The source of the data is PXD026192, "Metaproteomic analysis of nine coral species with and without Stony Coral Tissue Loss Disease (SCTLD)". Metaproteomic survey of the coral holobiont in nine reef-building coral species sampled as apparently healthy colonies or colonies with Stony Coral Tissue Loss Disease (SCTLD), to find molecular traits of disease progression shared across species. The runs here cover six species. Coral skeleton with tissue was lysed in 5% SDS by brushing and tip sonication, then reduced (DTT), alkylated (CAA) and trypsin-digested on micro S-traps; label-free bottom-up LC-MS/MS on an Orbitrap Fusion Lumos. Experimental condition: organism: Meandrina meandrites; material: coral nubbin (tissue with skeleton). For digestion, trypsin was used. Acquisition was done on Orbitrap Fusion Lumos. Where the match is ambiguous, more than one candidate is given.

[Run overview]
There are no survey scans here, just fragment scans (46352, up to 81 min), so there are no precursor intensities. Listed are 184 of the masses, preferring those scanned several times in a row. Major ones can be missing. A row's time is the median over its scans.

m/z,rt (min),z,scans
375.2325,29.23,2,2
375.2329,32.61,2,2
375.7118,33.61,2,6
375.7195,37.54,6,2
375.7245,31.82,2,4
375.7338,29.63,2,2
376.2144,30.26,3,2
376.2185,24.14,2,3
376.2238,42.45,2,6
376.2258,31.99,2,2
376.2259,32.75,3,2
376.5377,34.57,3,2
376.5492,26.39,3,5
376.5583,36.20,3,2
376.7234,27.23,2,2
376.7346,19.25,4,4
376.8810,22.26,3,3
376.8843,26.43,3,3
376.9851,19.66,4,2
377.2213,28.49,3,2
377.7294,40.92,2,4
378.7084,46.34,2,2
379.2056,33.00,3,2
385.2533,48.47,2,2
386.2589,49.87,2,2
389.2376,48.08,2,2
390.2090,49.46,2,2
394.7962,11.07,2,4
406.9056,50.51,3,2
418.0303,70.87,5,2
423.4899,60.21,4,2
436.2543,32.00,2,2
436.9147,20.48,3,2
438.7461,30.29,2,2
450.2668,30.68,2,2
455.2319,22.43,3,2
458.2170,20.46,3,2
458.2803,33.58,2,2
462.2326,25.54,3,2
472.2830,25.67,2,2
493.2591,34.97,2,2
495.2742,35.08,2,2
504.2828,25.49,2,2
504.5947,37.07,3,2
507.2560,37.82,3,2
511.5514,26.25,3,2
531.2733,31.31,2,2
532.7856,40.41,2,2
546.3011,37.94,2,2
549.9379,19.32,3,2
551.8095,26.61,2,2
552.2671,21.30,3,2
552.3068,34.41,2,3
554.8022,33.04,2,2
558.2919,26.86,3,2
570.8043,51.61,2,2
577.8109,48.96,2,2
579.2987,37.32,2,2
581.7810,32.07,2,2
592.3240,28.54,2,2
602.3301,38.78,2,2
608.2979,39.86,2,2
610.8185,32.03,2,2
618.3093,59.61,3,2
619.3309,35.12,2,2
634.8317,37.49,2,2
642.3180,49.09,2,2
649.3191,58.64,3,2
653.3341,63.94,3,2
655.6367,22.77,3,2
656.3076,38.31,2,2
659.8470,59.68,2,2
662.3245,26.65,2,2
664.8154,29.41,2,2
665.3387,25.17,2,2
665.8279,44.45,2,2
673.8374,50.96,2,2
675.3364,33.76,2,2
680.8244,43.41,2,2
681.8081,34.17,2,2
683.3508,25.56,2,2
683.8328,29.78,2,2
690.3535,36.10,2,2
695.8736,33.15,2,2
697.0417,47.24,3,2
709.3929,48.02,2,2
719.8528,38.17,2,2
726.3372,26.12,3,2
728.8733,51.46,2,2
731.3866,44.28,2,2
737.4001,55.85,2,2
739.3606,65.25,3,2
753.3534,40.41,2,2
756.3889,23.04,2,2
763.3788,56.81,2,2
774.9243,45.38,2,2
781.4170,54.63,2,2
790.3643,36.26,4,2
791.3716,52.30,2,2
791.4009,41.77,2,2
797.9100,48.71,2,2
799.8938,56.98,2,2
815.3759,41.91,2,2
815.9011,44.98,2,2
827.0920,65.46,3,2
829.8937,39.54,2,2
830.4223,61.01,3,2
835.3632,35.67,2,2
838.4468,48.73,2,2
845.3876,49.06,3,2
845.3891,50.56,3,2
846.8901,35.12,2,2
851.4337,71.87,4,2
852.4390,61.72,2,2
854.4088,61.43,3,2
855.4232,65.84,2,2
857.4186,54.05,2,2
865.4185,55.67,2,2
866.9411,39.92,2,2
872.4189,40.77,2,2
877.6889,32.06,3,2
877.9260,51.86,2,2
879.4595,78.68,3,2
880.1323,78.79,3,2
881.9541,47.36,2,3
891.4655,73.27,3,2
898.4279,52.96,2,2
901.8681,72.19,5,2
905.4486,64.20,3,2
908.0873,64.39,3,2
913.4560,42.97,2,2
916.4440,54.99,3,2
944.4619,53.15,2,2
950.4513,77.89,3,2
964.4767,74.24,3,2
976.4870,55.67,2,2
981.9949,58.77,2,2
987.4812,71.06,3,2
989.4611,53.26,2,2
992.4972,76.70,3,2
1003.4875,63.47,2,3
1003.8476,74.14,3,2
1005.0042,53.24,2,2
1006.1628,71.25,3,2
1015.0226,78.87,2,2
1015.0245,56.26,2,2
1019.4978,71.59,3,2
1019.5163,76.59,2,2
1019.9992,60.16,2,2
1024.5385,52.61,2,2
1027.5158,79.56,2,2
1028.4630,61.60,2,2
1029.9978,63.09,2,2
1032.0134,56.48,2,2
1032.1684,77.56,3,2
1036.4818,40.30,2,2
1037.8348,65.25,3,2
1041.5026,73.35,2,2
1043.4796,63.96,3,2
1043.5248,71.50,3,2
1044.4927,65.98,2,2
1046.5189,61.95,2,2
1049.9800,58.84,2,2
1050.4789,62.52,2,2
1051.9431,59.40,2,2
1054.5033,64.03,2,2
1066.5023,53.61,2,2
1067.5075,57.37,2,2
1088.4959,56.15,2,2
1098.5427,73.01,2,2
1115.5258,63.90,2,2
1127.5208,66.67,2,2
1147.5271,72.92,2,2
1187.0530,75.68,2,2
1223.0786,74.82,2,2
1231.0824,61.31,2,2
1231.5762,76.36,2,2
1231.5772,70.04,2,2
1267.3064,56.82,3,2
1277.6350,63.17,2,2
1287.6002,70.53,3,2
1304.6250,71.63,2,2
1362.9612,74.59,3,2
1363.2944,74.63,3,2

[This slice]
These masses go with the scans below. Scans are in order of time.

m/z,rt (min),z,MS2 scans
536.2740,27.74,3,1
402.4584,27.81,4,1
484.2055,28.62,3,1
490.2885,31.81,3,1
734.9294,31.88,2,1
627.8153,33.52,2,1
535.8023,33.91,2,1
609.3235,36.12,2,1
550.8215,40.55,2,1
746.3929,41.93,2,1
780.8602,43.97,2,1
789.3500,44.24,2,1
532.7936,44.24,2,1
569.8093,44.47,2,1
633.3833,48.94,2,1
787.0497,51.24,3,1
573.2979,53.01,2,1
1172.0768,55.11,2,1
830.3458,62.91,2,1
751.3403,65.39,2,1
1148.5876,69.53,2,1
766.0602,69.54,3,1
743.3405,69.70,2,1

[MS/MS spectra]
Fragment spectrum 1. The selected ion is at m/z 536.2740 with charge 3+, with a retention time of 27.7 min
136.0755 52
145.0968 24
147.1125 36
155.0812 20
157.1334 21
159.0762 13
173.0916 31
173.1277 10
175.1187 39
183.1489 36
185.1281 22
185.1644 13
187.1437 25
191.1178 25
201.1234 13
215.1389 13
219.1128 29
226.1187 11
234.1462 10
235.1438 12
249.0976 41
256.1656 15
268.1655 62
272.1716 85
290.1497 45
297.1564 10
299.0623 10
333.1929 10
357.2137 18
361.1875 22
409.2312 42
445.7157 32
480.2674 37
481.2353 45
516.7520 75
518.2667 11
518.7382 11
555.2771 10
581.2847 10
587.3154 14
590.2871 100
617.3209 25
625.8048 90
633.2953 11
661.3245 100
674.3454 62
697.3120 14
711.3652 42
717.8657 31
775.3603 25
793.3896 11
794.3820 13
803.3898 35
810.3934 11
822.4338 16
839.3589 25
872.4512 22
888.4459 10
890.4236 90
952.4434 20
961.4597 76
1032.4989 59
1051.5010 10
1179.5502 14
Fragment assignments: 145.0968 [a2] | 155.0812 [b2-H2O] | 157.1334 [IA-CO internal] | 159.0762 [AS internal] | 173.0916 [b2] | 175.1187 [y1] | 185.1281 [IA internal] | 187.1437 [TI-CO internal] | 191.1178 [AF-CO internal] | 215.1389 [TI internal] | 219.1128 [AF internal] | 256.1656 [IAA internal] | 268.1655 [b3-H2O] | 272.1716 [y2] | 290.1497 [AAF internal] | 357.2137 [b4] | 361.1875 [AAFA internal] | 409.2312 [y3] | 445.7157 [y8 2+] | 480.2674 [y4] | 481.2353 [y9 2+] | 516.7520 [y10 2+] | 555.2771 [b12-H2O 2+] | 581.2847 [y11-H2O 2+] | 590.2871 [y11 2+] | 617.3209 [y5] | 625.8048 [y12 2+] | 661.3245 [y13 2+] | 674.3454 [y6] | 717.8657 [y14 2+] | 803.3898 [y7] | 890.4236 [y8] | 961.4597 [y9] | 1032.4989 [y10]
Peptide: ATIAAFAASEGHAHPR - very high, 99%

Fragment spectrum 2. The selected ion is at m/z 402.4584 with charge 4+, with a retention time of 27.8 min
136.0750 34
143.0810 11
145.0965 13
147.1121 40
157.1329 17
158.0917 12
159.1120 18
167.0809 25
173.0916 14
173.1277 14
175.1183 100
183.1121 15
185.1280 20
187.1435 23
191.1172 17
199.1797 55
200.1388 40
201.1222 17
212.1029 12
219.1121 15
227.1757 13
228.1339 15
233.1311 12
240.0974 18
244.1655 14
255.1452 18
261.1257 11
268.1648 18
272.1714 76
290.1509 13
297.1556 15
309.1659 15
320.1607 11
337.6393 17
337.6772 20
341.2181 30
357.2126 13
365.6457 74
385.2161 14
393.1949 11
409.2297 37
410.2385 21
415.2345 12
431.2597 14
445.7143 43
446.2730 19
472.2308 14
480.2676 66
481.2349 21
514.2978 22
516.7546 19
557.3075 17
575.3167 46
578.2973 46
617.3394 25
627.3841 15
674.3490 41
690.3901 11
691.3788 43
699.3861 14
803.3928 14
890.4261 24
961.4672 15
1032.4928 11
Same neutral mass as scan 1, in a different charge state and at about the same time. Recurring here: that scan's y6, y7, y8, y8 2+, y9, y9 2+, y10 and y10 2+.
Fragment assignments: 143.0810 [AA internal] | 145.0965 [a2] | 157.1329 [IA-CO internal] | 158.0917 [y1-NH3] | 173.0916 [b2] | 175.1183 [y1] | 185.1280 [IA internal] | 191.1172 [AF-CO internal] | 219.1121 [AF internal] | 255.1452 [y2-NH3] | 268.1648 [b3-H2O] | 272.1714 [y2] | 290.1509 [AAF internal] | 309.1659 [y5 2+] | 337.6772 [y6 2+] | 357.2126 [b4] | 393.1949 [y7-H2O 2+] | 409.2297 [y3] | 410.2385 [b5-H2O] | 445.7143 [y8 2+] | 472.2308 [y9-H2O 2+] | 480.2676 [y4] | 481.2349 [y9 2+] | 516.7546 [y10 2+] | 557.3075 [b6-H2O] | 575.3167 [b6] | 674.3490 [y6] | 699.3861 [b8-H2O] | 803.3928 [y7] | 890.4261 [y8] | 961.4672 [y9] | 1032.4928 [y10]
Peptide: ATIAAFAASEGHAHPR - very high, 99%

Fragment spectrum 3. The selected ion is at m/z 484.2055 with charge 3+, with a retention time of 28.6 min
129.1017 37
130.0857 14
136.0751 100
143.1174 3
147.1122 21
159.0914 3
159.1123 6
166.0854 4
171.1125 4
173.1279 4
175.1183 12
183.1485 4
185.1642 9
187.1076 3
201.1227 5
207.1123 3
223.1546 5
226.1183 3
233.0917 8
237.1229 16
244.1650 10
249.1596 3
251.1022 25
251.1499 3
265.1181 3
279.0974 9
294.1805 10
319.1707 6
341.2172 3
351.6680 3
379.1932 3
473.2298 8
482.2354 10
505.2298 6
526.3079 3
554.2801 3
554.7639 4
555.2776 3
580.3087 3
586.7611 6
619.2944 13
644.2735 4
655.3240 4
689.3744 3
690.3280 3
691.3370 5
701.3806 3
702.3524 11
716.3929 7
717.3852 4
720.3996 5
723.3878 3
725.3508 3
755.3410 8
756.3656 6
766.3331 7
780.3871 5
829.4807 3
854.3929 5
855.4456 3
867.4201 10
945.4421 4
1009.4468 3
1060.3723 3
Fragment assignments: 136.0751 [Y immonium] | 175.1183 [y1] | 251.1022 [a2] | 279.0974 [b2] | 319.1707 [y3] | 473.2298 [y9-CH4SO 2+] | 482.2354 [y4] | 505.2298 [y9 2+] | 554.7639 [y10-CH4SO 2+] | 586.7611 [y10 2+] | 619.2944 [y5] | 644.2735 [y11 2+] | 766.3331 [y6] | 1009.4468 [y9]
Peptide: YDYGSVM(ox)HYGSR - very high, 99%

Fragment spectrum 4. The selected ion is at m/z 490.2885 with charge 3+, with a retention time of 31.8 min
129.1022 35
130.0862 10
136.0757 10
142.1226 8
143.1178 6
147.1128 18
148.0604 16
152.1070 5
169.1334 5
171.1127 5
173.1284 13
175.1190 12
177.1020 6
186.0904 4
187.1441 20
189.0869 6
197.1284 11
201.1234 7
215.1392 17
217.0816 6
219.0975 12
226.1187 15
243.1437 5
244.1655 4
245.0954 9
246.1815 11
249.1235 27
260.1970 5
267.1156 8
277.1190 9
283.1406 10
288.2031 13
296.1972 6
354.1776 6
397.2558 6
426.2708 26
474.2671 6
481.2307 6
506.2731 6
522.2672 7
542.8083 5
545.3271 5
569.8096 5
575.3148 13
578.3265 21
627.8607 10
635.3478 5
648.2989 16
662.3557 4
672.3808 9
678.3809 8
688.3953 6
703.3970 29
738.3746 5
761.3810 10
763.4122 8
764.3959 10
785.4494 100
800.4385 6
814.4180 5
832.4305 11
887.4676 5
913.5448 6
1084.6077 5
Fragment assignments: 175.1190 [y1] | 187.1441 [a2] | 197.1284 [b2-H2O] | 215.1392 [b2] | 288.2031 [y2] | 296.1972 [b3-H2O] | 474.2671 [y4] | 542.8083 [y10 2+] | 569.8096 [y11-NH3 2+] | 575.3148 [y5] | 578.3265 [y11 2+] | 627.8607 [y12 2+] | 678.3809 [y13 2+] | 688.3953 [y6] | 785.4494 [y7] | 913.5448 [y8] | 1084.6077 [y10]
Peptide: LTVAGNKPITGEIR - very high, 99%

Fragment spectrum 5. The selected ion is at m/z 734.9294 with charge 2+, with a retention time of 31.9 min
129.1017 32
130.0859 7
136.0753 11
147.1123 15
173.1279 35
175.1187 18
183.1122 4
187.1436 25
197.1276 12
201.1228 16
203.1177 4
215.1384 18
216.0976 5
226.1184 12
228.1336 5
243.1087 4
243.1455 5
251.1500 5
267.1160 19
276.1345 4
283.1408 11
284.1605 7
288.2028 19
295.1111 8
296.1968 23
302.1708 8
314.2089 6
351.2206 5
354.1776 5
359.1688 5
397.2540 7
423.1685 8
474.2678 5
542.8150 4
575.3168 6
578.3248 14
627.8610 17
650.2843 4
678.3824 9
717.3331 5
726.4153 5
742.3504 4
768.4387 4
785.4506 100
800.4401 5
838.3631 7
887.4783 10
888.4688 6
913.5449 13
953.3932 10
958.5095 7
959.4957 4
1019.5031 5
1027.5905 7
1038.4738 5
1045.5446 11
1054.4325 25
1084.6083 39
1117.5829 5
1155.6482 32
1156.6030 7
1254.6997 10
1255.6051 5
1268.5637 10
Same neutral mass as scan 4, at another charge and at about the same time. Recurring here: scan 4's y5, y7, y8, y10, y10 2+, y11 2+, y12 2+ and y13 2+.
Fragment assignments: 173.1279 [TV-CO internal] | 175.1187 [y1] | 183.1122 [TV-H2O internal] | 187.1436 [a2] | 197.1276 [b2-H2O] | 201.1228 [TV internal] | 215.1384 [b2] | 228.1336 [VAG internal] | 243.1087 [AGN internal] | 243.1455 [NK internal] | 288.2028 [y2] | 296.1968 [b3-H2O] | 314.2089 [b3] | 474.2678 [y4] | 542.8150 [y10 2+] | 575.3168 [y5] | 578.3248 [y11 2+] | 627.8610 [y12 2+] | 678.3824 [y13 2+] | 726.4153 [precursor-NH3 2+] | 785.4506 [y7] | 913.5449 [y8] | 1027.5905 [y9] | 1084.6083 [y10] | 1155.6482 [y11] | 1254.6997 [y12]
Peptide: LTVAGNKPITGEIR - very high, 99%

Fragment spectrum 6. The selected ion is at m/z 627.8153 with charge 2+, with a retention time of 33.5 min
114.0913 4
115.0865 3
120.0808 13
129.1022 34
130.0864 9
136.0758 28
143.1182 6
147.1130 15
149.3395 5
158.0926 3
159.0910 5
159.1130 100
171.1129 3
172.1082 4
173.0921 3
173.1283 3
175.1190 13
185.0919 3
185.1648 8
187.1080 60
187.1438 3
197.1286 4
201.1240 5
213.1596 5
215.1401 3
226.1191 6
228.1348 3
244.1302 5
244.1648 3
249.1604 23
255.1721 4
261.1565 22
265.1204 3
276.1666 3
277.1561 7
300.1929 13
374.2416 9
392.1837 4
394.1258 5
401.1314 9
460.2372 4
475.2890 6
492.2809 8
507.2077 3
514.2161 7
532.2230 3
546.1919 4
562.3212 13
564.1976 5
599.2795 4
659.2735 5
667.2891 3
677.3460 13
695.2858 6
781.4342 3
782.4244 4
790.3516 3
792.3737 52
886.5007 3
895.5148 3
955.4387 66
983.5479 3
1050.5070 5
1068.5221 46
Fragment assignments: 129.1022 [y1-H2O] | 130.0864 [y1-NH3] | 136.0758 [Y immonium] | 147.1130 [y1] | 159.1130 [a2] | 185.1648 [VL-CO internal] | 187.1080 [b2] | 187.1438 [TI-CO internal] | 197.1286 [TI-H2O internal] | 213.1596 [VL internal] | 215.1401 [TI internal] | 228.1348 [IN internal] | 244.1302 [y2-NH3] | 249.1604 [LY-CO internal] | 261.1565 [y2] | 277.1561 [LY internal] | 300.1929 [b3] | 374.2416 [y3] | 392.1837 [LYD internal] | 394.1258 [YDD internal] | 475.2890 [y4] | 507.2077 [LYDD internal] | 562.3212 [y5] | 677.3460 [y6] | 792.3737 [y7] | 955.4387 [y8] | 1050.5070 [y9-H2O] | 1068.5221 [y9]
Peptide: SVLYDDSTINK - very high, 99%

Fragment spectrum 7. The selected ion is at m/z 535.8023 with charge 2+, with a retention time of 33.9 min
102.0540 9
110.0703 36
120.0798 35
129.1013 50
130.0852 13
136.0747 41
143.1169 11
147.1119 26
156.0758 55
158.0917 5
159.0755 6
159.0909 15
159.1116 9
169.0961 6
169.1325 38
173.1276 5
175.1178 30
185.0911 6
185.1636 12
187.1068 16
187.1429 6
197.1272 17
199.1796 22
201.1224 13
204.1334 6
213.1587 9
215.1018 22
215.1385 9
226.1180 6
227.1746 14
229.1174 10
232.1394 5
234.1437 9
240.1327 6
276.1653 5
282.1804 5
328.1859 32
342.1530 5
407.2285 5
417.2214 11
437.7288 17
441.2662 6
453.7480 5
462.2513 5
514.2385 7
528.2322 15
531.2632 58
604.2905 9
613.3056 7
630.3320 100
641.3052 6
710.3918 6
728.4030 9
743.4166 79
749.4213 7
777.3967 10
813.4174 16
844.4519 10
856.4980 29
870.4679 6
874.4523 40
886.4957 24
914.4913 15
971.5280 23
Fragment assignments: 158.0917 [y1-NH3] | 175.1178 [y1] | 187.1068 [a2] | 215.1018 [b2] | 328.1859 [b3] | 417.2214 [y4] | 441.2662 [b4] | 514.2385 [y5-NH3] | 531.2632 [y5] | 613.3056 [y6-NH3] | 630.3320 [y6] | 743.4166 [y7] | 856.4980 [y8] | 971.5280 [y9]
Peptide: VDILVNNGAR - very high, 99%

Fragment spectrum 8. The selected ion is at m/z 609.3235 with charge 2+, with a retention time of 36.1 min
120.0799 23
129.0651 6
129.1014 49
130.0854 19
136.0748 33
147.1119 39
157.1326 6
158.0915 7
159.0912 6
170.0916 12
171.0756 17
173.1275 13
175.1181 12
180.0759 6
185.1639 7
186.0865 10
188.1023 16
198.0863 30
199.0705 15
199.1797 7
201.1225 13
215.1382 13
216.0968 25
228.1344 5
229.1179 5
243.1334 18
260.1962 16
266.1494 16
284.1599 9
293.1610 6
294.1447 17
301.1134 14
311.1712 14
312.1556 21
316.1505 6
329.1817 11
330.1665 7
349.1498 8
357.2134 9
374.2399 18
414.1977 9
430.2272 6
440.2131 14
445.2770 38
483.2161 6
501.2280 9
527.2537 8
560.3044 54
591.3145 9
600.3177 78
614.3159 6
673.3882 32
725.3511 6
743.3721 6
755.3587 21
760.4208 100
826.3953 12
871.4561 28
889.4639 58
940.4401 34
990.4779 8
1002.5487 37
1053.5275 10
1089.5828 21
Fragment assignments: 129.1014 [y1-H2O] | 130.0854 [y1-NH3] | 147.1119 [y1] | 173.1275 [SL-CO internal] | 188.1023 [a2] | 198.0863 [b2-H2O] | 199.0705 [b2-NH3] | 201.1225 [SL internal] | 215.1382 [LE-CO internal] | 216.0968 [b2] | 228.1344 [NI internal] | 243.1334 [LE internal] | 260.1962 [y2] | 301.1134 [EGN internal] | 311.1712 [b3-H2O] | 312.1556 [b3-NH3] | 329.1817 [b3] | 330.1665 [SLE internal] | 357.2134 [y3-NH3] | 374.2399 [y3] | 414.1977 [IEGN internal] | 440.2131 [b4-H2O] | 560.3044 [y5] | 600.3177 [precursor-H2O 2+] | 673.3882 [y6] | 760.4208 [y7] | 826.3953 [b8-H2O] | 871.4561 [y8-H2O] | 889.4639 [y8] | 940.4401 [b9-H2O] | 1002.5487 [y9] | 1053.5275 [b10-H2O] | 1089.5828 [y10]
Peptide: QSLESIEGNIK - very high, 98%

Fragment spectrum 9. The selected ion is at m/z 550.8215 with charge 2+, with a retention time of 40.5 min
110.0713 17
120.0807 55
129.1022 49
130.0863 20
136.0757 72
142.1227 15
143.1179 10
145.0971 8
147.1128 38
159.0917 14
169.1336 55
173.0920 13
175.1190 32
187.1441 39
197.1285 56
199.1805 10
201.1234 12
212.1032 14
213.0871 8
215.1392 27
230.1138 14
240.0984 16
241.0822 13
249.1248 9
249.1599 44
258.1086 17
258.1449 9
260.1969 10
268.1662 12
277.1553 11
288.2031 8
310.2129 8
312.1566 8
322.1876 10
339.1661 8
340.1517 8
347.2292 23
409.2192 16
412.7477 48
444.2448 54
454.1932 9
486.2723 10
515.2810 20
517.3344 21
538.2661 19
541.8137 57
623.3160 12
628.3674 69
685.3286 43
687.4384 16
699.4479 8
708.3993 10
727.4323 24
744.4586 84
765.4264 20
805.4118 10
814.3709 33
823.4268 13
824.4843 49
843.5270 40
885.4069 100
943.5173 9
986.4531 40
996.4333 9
Fragment assignments: 129.1022 [y1-H2O] | 130.0863 [y1-NH3] | 147.1128 [y1] | 230.1138 [a2] | 240.0984 [b2-H2O] | 241.0822 [b2-NH3] | 258.1086 [b2] | 258.1449 [GIS internal] | 260.1969 [y2] | 339.1661 [b3-H2O] | 340.1517 [b3-NH3] | 347.2292 [y3] | 454.1932 [b5-NH3] | 517.3344 [y5] | 541.8137 [precursor-H2O 2+] | 623.3160 [b7-H2O] | 687.4384 [y7] | 727.4323 [y8-NH3] | 744.4586 [y8] | 823.4268 [b9-H2O] | 843.5270 [y9]
Peptide: QEVGGLGISIK - very high, 99%

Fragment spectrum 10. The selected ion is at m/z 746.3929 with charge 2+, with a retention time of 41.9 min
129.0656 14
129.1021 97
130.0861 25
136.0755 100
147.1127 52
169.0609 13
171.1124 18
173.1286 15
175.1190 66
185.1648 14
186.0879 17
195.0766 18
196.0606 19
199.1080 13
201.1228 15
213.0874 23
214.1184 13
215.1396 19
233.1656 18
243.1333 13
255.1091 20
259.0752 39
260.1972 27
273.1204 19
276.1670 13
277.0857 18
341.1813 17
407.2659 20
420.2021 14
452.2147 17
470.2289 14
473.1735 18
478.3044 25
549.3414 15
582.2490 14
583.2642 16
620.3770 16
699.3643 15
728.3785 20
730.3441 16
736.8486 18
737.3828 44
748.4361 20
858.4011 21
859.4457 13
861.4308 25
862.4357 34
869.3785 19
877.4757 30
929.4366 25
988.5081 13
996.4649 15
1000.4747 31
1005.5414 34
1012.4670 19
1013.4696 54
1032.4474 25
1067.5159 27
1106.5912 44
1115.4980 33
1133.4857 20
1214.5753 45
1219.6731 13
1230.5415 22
Fragment assignments: 129.1021 [y1-H2O] | 130.0861 [y1-NH3] | 147.1127 [y1] | 169.0609 [b2-NH3] | 186.0879 [b2] | 214.1184 [AAA internal] | 255.1091 [b3-H2O] | 260.1972 [y2] | 273.1204 [b3] | 407.2659 [y3] | 470.2289 [b5-NH3] | 478.3044 [y4] | 549.3414 [y5] | 620.3770 [y6] | 737.3828 [precursor-H2O 2+] | 748.4361 [y7] | 877.4757 [y8] | 988.5081 [y9-NH3] | 996.4649 [b10-H2O] | 1005.5414 [y9] | 1067.5159 [b11-H2O] | 1106.5912 [y10] | 1214.5753 [b12-H2O] | 1219.6731 [y11]
Peptide: QGSLTQEQAAAFLK - very high, 99%

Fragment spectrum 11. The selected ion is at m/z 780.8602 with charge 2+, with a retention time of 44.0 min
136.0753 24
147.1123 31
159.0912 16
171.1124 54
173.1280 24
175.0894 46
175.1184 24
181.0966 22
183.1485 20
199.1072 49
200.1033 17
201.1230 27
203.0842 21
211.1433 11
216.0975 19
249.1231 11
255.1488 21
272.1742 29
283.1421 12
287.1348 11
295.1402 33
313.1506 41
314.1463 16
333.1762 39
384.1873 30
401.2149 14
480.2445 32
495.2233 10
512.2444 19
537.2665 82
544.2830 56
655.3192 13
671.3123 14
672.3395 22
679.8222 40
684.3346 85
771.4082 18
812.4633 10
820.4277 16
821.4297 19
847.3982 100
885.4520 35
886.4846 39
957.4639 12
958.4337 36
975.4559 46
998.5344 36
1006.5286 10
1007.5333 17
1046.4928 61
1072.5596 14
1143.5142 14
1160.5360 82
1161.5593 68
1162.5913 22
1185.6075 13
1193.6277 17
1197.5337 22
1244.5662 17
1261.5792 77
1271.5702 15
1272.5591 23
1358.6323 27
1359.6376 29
Fragment assignments: 136.0753 [Y immonium] | 147.1123 [y1] | 171.1124 [PT-CO internal] | 175.0894 [a2] | 181.0966 [PT-H2O internal] | 199.1072 [PT internal] | 200.1033 [AQ internal] | 203.0842 [b2] | 216.0975 [TN internal] | 287.1348 [TNA internal] | 295.1402 [PTN-H2O internal] | 313.1506 [PTN internal] | 314.1463 [NAQ internal] | 333.1762 [y3] | 384.1873 [APTN internal] | 480.2445 [y4] | 512.2444 [PTNAQ internal] | 537.2665 [y5] | 671.3123 [y12-NH3 2+] | 679.8222 [y12 2+] | 684.3346 [y6] | 847.3982 [y7] | 958.4337 [y8-NH3] | 975.4559 [y8] | 1046.4928 [y9] | 1143.5142 [y10-NH3] | 1160.5360 [y10] | 1244.5662 [y11-NH3] | 1261.5792 [y11] | 1358.6323 [y12] | 1359.6376 [y12 isotope]
Peptide: MAPTNAQYFGFGEK - very high, 99%

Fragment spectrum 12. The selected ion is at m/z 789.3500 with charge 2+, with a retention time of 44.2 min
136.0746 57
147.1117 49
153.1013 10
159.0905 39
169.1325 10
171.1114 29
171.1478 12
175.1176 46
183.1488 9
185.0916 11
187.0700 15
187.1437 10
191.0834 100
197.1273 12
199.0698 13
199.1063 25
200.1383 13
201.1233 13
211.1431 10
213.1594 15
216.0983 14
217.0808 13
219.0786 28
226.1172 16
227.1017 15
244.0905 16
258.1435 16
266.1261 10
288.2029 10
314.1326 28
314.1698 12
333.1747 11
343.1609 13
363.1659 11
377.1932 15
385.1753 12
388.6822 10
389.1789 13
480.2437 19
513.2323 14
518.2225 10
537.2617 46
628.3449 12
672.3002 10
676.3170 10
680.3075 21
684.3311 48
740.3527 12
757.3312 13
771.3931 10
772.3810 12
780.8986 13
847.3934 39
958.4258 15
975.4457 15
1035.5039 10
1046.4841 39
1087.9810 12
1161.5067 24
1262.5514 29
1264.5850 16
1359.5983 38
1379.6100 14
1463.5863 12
Compared with scan 11, this peptide measures about 16.98 Da heavier. Shared peaks include scan 11's y1, y3, y4, y5, y6, y7, y8 and y9.
Fragment assignments: 136.0746 [Y immonium] | 147.1117 [y1] | 171.1114 [PT-CO internal] | 187.0700 [N(deam)A internal] | 191.0834 [a2] | 199.0698 [TN(deam)-H2O internal] | 199.1063 [PT internal] | 217.0808 [TN(deam) internal] | 219.0786 [b2] | 258.1435 [y2-H2O] | 314.1326 [PTN(deam) internal] | 333.1747 [y3] | 363.1659 [AQY internal] | 480.2437 [y4] | 537.2617 [y5] | 680.3075 [y12 2+] | 684.3311 [y6] | 847.3934 [y7] | 958.4258 [y8-NH3] | 975.4457 [y8] | 1046.4841 [y9] | 1161.5067 [y10] | 1262.5514 [y11] | 1359.5983 [y12]
Peptide: M(ox)APTN(deam)AQYFGFGEK - very high, 99%

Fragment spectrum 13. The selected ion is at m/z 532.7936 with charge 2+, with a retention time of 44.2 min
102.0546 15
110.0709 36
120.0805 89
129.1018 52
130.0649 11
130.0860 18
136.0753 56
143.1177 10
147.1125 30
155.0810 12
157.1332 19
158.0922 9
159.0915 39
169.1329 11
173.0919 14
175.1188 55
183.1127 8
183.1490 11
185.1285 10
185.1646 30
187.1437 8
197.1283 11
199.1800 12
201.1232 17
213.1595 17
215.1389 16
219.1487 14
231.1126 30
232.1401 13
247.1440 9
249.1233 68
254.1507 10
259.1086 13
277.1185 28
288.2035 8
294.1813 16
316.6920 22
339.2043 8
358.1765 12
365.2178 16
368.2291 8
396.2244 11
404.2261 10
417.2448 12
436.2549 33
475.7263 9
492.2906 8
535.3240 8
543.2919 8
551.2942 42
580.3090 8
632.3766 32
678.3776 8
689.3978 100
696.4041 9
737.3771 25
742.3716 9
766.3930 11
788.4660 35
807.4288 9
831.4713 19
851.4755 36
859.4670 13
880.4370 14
Fragment assignments: 102.0546 [a1] | 120.0805 [F immonium] | 129.1018 [y1-H2O] | 130.0860 [y1-NH3] | 147.1125 [y1] | 249.1233 [a2] | 254.1507 [VGP internal] | 259.1086 [b2-H2O] | 277.1185 [b2] | 294.1813 [y2] | 316.6920 [y6 2+] | 339.2043 [PVAA internal] | 358.1765 [b3-H2O] | 365.2178 [y3] | 436.2549 [y4] | 535.3240 [y5] | 632.3766 [y6] | 689.3978 [y7] | 788.4660 [y8]
Peptide: EFVGPVAAFK - very high, 99%

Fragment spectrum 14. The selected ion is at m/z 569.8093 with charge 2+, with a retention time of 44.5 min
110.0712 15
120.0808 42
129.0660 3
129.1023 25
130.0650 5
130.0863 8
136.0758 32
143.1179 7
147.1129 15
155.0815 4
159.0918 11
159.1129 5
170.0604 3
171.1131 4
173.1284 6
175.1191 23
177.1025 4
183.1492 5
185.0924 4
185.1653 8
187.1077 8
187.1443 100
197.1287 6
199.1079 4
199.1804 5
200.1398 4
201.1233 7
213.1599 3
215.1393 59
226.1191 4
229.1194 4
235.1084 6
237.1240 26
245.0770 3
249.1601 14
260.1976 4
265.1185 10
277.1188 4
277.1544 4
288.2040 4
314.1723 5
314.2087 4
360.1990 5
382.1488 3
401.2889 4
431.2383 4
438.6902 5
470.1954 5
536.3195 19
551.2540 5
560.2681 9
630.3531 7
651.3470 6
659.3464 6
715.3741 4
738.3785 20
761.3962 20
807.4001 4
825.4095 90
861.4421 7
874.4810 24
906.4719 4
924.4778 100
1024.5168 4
Fragment assignments: 120.0808 [F immonium] | 159.1129 [VS-CO internal] | 175.1191 [y1] | 185.1653 [LV-CO internal] | 187.1077 [VS internal] | 187.1443 [a2] | 197.1287 [b2-H2O] | 201.1233 [DL-CO internal] | 213.1599 [LV internal] | 215.1393 [b2] | 229.1194 [DL internal] | 314.2087 [b3] | 536.3195 [y4] | 651.3470 [y5] | 738.3785 [y6] | 807.4001 [y7-H2O] | 825.4095 [y7] | 906.4719 [y8-H2O] | 924.4778 [y8]
Peptide: TLVSSDLFTR - very high, 99%

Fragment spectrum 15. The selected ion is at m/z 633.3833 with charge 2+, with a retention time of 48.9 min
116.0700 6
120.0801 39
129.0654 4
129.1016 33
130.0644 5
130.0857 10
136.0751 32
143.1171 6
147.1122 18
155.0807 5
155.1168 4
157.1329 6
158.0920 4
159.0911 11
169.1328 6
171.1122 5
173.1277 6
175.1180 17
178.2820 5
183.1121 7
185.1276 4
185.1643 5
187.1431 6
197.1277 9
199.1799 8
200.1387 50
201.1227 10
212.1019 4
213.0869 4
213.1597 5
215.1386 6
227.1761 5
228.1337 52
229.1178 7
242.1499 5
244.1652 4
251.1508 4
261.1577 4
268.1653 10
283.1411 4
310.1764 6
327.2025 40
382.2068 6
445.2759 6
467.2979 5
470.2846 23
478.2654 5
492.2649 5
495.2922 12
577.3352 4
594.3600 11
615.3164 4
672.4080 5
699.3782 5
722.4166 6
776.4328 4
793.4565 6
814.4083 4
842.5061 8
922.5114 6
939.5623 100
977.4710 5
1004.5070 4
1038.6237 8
Fragment assignments: 129.1016 [y1-H2O] | 130.0857 [y1-NH3] | 143.1171 [GL-CO internal] | 147.1122 [y1] | 155.0807 [PG internal] | 169.1328 [VP-CO internal] | 171.1122 [GL internal] | 185.1643 [LV-CO internal] | 197.1277 [VP internal] | 200.1387 [a2] | 201.1227 [y2-NH3] | 213.1597 [LV internal] | 228.1337 [b2] | 268.1653 [PGL internal] | 310.1764 [b3-NH3] | 327.2025 [b3] | 382.2068 [PGLN internal] | 445.2759 [y4] | 470.2846 [y9 2+] | 495.2922 [PGLNL internal] | 577.3352 [b6-NH3] | 594.3600 [b6] | 672.4080 [y6] | 842.5061 [y8] | 939.5623 [y9] | 1038.6237 [y10]
Peptide: NLVPGLNLVQAK - very high, 99%

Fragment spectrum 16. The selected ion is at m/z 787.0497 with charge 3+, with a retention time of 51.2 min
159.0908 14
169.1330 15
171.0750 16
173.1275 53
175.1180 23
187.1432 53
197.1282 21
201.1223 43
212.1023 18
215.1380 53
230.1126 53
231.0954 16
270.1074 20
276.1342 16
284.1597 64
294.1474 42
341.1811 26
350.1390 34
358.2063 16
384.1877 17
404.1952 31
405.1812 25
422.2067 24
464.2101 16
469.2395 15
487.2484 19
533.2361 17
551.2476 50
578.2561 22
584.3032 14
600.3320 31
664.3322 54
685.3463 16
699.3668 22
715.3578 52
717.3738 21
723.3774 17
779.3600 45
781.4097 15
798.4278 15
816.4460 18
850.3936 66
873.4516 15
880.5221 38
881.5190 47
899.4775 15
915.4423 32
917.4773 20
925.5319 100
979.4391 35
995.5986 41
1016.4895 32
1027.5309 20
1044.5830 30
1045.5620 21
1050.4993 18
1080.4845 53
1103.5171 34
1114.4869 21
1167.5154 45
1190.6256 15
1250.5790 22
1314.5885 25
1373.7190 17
Fragment assignments: 173.1275 [SL-CO internal] | 187.1432 [a2] | 197.1282 [b2-H2O] | 201.1223 [SL internal] | 212.1023 [TQ-H2O internal] | 215.1380 [b2] | 230.1126 [TQ internal] | 231.0954 [TE internal] | 276.1342 [QF internal] | 284.1597 [b3-H2O] | 294.1474 [y2] | 358.2063 [y3-CH4SO] | 404.1952 [y3-H2O] | 405.1812 [y3-NH3] | 422.2067 [y3] | 464.2101 [TQFS internal] | 487.2484 [y4-CH4SO] | 533.2361 [y4-H2O] | 551.2476 [y4] | 600.3320 [y5-CH4SO] | 664.3322 [y5] | 699.3668 [b7-H2O] | 715.3578 [y6-CH4SO] | 717.3738 [b7] | 779.3600 [y6] | 798.4278 [b8-H2O] | 816.4460 [b8] | 850.3936 [y7] | 899.4775 [b9-H2O] | 915.4423 [y8-CH4SO] | 979.4391 [y8] | 1016.4895 [y9-CH4SO] | 1027.5309 [b10-H2O] | 1045.5620 [b10] | 1080.4845 [y9] | 1103.5171 [y10-CH4SO] | 1167.5154 [y10] | 1250.5790 [y11-CH4SO] | 1314.5885 [y11]
Peptide: LTSLTNSVTQFSTEADLEQM(ox)K - very high, 99%

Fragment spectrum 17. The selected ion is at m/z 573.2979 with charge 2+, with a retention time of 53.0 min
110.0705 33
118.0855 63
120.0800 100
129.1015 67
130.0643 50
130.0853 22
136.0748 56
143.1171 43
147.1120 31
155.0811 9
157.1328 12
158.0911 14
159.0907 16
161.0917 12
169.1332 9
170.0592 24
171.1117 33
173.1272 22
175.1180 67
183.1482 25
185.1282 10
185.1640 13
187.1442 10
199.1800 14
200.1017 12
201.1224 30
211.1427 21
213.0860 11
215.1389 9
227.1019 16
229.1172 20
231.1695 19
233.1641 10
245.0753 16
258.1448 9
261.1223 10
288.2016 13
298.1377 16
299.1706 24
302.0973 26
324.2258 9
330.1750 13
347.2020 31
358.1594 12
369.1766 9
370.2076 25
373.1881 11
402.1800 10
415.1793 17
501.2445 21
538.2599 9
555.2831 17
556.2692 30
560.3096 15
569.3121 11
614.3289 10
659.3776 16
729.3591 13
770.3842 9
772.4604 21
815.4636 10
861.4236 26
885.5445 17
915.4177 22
Fragment assignments: 118.0855 [y1] | 143.1171 [a2] | 171.1117 [b2] | 231.1695 [y2] | 299.1706 [b3] | 370.2076 [b4] | 501.2445 [b5] | 614.3289 [b6] | 729.3591 [b7] | 915.4177 [b9]
Peptide: VAQAMIDEGLV - very high, 99%

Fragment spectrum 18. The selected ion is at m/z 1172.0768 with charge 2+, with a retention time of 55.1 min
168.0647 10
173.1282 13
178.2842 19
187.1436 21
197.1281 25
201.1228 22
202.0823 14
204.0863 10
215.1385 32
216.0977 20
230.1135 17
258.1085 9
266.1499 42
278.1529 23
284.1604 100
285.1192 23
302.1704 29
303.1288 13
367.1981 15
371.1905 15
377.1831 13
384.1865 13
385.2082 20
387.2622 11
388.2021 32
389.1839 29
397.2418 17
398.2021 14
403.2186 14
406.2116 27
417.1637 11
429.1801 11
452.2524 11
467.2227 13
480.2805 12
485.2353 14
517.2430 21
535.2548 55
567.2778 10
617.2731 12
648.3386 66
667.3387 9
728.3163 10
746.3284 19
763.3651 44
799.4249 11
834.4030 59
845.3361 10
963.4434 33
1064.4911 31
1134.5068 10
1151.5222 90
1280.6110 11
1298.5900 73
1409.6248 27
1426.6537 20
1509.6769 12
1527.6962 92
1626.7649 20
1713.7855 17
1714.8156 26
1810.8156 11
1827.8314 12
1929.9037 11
Compared with scan 16, the neutral mass is about 15.99 Da lighter. Recurring here: scan 16's b2. Shifted by that mass: scan 16's y2 to 278.1529, y3 to 406.2116, y4 to 535.2548, y5 to 648.3386, y6 to 763.3651.
Fragment assignments: 173.1282 [SL-CO internal] | 187.1436 [a2] | 197.1281 [b2-H2O] | 201.1228 [SL internal] | 202.0823 [NS internal] | 215.1385 [b2] | 216.0977 [TN internal] | 230.1135 [TQ internal] | 258.1085 [EQ internal] | 278.1529 [y2] | 284.1604 [b3-H2O] | 285.1192 [TNS-H2O internal] | 302.1704 [b3] | 303.1288 [TNS internal] | 371.1905 [LEQ internal] | 377.1831 [TQF internal] | 388.2021 [y3-H2O] | 389.1839 [y3-NH3] | 397.2418 [b4-H2O] | 403.2186 [TSLT internal] | 406.2116 [y3] | 417.1637 [TEAD internal] | 517.2430 [y4-H2O] | 535.2548 [y4] | 648.3386 [y5] | 763.3651 [y6] | 799.4249 [b8-NH3] | 834.4030 [y7] | 963.4434 [y8] | 1064.4911 [y9] | 1151.5222 [y10] | 1298.5900 [y11] | 1409.6248 [y12-NH3] | 1426.6537 [y12] | 1509.6769 [y13-H2O] | 1527.6962 [y13] | 1626.7649 [y14] | 1713.7855 [y15] | 1810.8156 [y16-NH3] | 1827.8314 [y16]
Peptide: LTSLTNSVTQFSTEADLEQMK - very high, 99%

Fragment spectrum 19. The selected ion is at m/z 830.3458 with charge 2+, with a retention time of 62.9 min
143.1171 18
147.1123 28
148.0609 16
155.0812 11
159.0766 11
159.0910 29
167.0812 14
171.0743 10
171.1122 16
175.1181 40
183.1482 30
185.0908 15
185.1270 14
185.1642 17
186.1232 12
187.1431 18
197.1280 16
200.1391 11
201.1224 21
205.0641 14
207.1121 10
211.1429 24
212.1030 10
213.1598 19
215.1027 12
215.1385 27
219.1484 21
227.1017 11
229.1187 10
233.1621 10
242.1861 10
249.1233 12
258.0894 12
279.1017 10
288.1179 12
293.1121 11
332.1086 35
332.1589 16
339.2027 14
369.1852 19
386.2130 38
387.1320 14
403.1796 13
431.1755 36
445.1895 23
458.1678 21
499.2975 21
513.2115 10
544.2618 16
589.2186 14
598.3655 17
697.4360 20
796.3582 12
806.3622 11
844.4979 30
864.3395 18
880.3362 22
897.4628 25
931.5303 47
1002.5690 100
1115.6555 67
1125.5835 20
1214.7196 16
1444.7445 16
Fragment assignments: 148.0609 [y1] | 258.0894 [b2] | 288.1179 [y3-CH4SO] | 387.1320 [b3] | 458.1678 [b4] | 589.2186 [b5] | 796.3582 [y7] | 864.3395 [b7]
Peptide: C(cam)PEAMFQPSFLGM(ox)E - very low, 35%; or C(cam)PEAMFQP(ox)SFLGME - very low, 25%; or C(cam)PEAM(ox)FQPSFLGME - very low, 5%
Localization is not certain.

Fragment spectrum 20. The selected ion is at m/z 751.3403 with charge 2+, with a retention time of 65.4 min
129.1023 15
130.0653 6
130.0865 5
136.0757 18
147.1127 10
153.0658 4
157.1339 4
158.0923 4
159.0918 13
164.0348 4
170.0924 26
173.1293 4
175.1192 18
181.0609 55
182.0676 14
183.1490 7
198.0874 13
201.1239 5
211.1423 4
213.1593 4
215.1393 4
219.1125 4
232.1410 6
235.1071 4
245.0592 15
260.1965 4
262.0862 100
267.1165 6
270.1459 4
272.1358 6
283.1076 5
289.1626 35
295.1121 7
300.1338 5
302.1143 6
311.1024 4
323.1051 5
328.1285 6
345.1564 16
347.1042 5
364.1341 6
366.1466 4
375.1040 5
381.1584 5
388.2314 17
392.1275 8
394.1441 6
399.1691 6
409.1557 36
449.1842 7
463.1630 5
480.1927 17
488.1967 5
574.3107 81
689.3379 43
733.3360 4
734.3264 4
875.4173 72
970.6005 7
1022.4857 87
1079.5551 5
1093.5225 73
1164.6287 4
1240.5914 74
Fragment assignments: 158.0923 [y1-NH3] | 159.0918 [W immonium] | 175.1192 [y1] | 198.0874 [b2-CH4SO] | 219.1125 [FA internal] | 232.1410 [y2] | 245.0592 [b2-NH3] | 262.0862 [b2] | 267.1165 [M(ox)F-CO internal] | 272.1358 [y3-NH3] | 289.1626 [y3] | 295.1121 [M(ox)F internal] | 302.1143 [WD internal] | 345.1564 [b3-CH4SO] | 366.1466 [M(ox)FA internal] | 381.1584 [a3] | 388.2314 [y4] | 392.1275 [b3-NH3] | 409.1557 [b3] | 449.1842 [FWD internal] | 463.1630 [b4-NH3] | 480.1927 [b4] | 488.1967 [WDW internal] | 574.3107 [y5] | 689.3379 [y6] | 875.4173 [y7] | 1022.4857 [y8] | 1093.5225 [y9] | 1240.5914 [y10]
Peptide: NM(ox)FAFWDWVGGR - very high, 99%

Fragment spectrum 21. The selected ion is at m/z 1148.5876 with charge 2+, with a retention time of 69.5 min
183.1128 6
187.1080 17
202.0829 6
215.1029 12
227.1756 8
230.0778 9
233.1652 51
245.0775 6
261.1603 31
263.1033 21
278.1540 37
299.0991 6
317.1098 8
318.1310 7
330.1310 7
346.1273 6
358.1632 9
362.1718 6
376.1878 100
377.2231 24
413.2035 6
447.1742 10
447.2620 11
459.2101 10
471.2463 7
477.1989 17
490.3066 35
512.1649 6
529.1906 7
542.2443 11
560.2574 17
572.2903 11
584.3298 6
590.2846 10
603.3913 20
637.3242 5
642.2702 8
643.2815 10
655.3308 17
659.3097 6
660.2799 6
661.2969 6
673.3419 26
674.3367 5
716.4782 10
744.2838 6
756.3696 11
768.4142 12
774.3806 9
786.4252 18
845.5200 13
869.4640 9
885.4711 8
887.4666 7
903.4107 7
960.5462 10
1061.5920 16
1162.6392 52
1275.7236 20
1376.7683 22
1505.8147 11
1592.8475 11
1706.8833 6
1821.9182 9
Fragment assignments: 187.1080 [DV-CO internal] | 202.0829 [NS internal] | 215.1029 [DV internal] | 227.1756 [LL internal] | 230.0778 [DN internal] | 233.1652 [a2] | 245.0775 [DE internal] | 261.1603 [b2] | 263.1033 [FD internal] | 278.1540 [y2] | 299.0991 [DNS-H2O internal] | 317.1098 [DNS internal] | 318.1310 [SET internal] | 330.1310 [DVD internal] | 346.1273 [TDE internal] | 358.1632 [DEL internal] | 362.1718 [FDV internal] | 376.1878 [b3] | 377.2231 [y3] | 447.1742 [TTDE internal] | 459.2101 [TDEL internal] | 471.2463 [DELL internal] | 477.1989 [FDVD internal] | 490.3066 [y4] | 590.2846 [b5] | 603.3913 [y5] | 716.4782 [y6] | 845.5200 [y7] | 960.5462 [y8] | 1061.5920 [y9] | 1162.6392 [y10] | 1275.7236 [y11] | 1376.7683 [y12] | 1505.8147 [y13] | 1592.8475 [y14] | 1706.8833 [y15] | 1821.9182 [y16]
Peptide: IFDVDNSETITTDELLLVMK - very high, 99%

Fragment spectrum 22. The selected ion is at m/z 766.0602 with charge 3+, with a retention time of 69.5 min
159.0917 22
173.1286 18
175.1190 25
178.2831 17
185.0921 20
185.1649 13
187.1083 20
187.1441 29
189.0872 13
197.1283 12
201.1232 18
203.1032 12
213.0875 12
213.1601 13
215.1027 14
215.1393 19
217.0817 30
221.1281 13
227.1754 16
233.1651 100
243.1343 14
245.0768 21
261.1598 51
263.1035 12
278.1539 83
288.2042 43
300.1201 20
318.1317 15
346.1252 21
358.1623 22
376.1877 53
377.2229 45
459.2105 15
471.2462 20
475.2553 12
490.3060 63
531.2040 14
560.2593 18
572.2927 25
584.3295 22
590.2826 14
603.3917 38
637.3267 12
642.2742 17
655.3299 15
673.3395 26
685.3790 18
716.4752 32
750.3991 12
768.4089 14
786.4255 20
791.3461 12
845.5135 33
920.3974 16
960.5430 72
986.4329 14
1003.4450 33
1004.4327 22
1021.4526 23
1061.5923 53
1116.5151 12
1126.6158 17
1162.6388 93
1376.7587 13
The same neutral mass as scan 21, in a different charge state and at about the same time. Recurring here: scan 21's y4, y5, y6, y7, y8, y9, y10 and y12.
Fragment assignments: 185.0921 [TT-H2O internal] | 185.1649 [LV-CO internal] | 187.1083 [DV-CO internal] | 187.1441 [TI-CO internal] | 189.0872 [SE-CO internal] | 197.1283 [TI-H2O internal] | 203.1032 [TT internal] | 213.1601 [LV internal] | 215.1027 [DV internal] | 215.1393 [TI internal] | 217.0817 [SE internal] | 227.1754 [LL internal] | 233.1651 [a2] | 243.1343 [EL internal] | 245.0768 [DE internal] | 261.1598 [b2] | 263.1035 [FD internal] | 278.1539 [y2] | 300.1201 [SET-H2O internal] | 318.1317 [SET internal] | 346.1252 [TDE internal] | 358.1623 [DEL internal] | 376.1877 [b3] | 377.2229 [y3] | 459.2105 [TDEL internal] | 471.2462 [DELL internal] | 475.2553 [b4] | 490.3060 [y4] | 590.2826 [b5] | 603.3917 [y5] | 716.4752 [y6] | 845.5135 [y7] | 920.3974 [b8] | 960.5430 [y8] | 1003.4450 [b9-H2O] | 1004.4327 [b9-NH3] | 1021.4526 [b9] | 1061.5923 [y9] | 1116.5151 [b10-H2O] | 1162.6388 [y10] | 1376.7587 [y12]
Peptide: IFDVDNSETITTDELLLVMK - very high, 99%

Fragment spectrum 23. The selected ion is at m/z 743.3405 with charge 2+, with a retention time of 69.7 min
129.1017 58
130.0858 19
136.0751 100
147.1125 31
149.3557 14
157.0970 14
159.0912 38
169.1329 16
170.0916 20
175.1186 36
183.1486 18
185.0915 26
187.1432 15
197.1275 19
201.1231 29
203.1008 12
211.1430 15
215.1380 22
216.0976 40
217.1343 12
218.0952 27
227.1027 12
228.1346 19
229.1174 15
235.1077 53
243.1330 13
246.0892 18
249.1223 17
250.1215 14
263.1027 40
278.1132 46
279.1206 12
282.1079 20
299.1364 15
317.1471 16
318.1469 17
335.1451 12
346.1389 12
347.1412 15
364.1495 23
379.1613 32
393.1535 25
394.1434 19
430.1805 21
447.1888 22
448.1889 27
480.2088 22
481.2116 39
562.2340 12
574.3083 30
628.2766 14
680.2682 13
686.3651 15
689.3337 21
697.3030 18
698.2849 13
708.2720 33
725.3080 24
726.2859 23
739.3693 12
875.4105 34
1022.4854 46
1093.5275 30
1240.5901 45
Relative to scan 20, the neutral mass is about 16.00 Da lighter. The peaks in common include scan 20's y1, y5, y6, y7, y8, y9 and y10. Moved by the same mass: scan 20's b2 to 246.0892, b3 to 393.1535.
Fragment assignments: 159.0912 [W immonium] | 175.1186 [y1] | 218.0952 [a2] | 246.0892 [b2] | 393.1535 [b3] | 574.3083 [y5] | 689.3337 [y6] | 875.4105 [y7] | 1022.4854 [y8] | 1093.5275 [y9] | 1240.5901 [y10]
Peptide: NMFAFWDWVGGR - very high, 99%

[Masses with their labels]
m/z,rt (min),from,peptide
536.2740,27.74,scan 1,ATIAAFAASEGHAHPR
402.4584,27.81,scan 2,ATIAAFAASEGHAHPR
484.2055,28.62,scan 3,YDYGSVM(ox)HYGSR
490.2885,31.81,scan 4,LTVAGNKPITGEIR
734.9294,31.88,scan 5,LTVAGNKPITGEIR
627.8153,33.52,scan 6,SVLYDDSTINK
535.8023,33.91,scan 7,VDILVNNGAR
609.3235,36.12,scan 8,QSLESIEGNIK
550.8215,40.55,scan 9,QEVGGLGISIK
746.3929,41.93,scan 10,QGSLTQEQAAAFLK
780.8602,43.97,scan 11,MAPTNAQYFGFGEK
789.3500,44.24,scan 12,M(ox)APTN(deam)AQYFGFGEK
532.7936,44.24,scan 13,EFVGPVAAFK
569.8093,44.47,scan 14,TLVSSDLFTR
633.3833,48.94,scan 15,NLVPGLNLVQAK
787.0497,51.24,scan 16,LTSLTNSVTQFSTEADLEQM(ox)K
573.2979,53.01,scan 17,VAQAMIDEGLV
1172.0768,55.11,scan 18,LTSLTNSVTQFSTEADLEQMK
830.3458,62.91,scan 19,C(cam)PEAMFQPSFLGM(ox)E (only a guess)
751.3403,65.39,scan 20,NM(ox)FAFWDWVGGR
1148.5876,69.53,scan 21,IFDVDNSETITTDELLLVMK
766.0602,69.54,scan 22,IFDVDNSETITTDELLLVMK
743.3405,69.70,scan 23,NMFAFWDWVGGR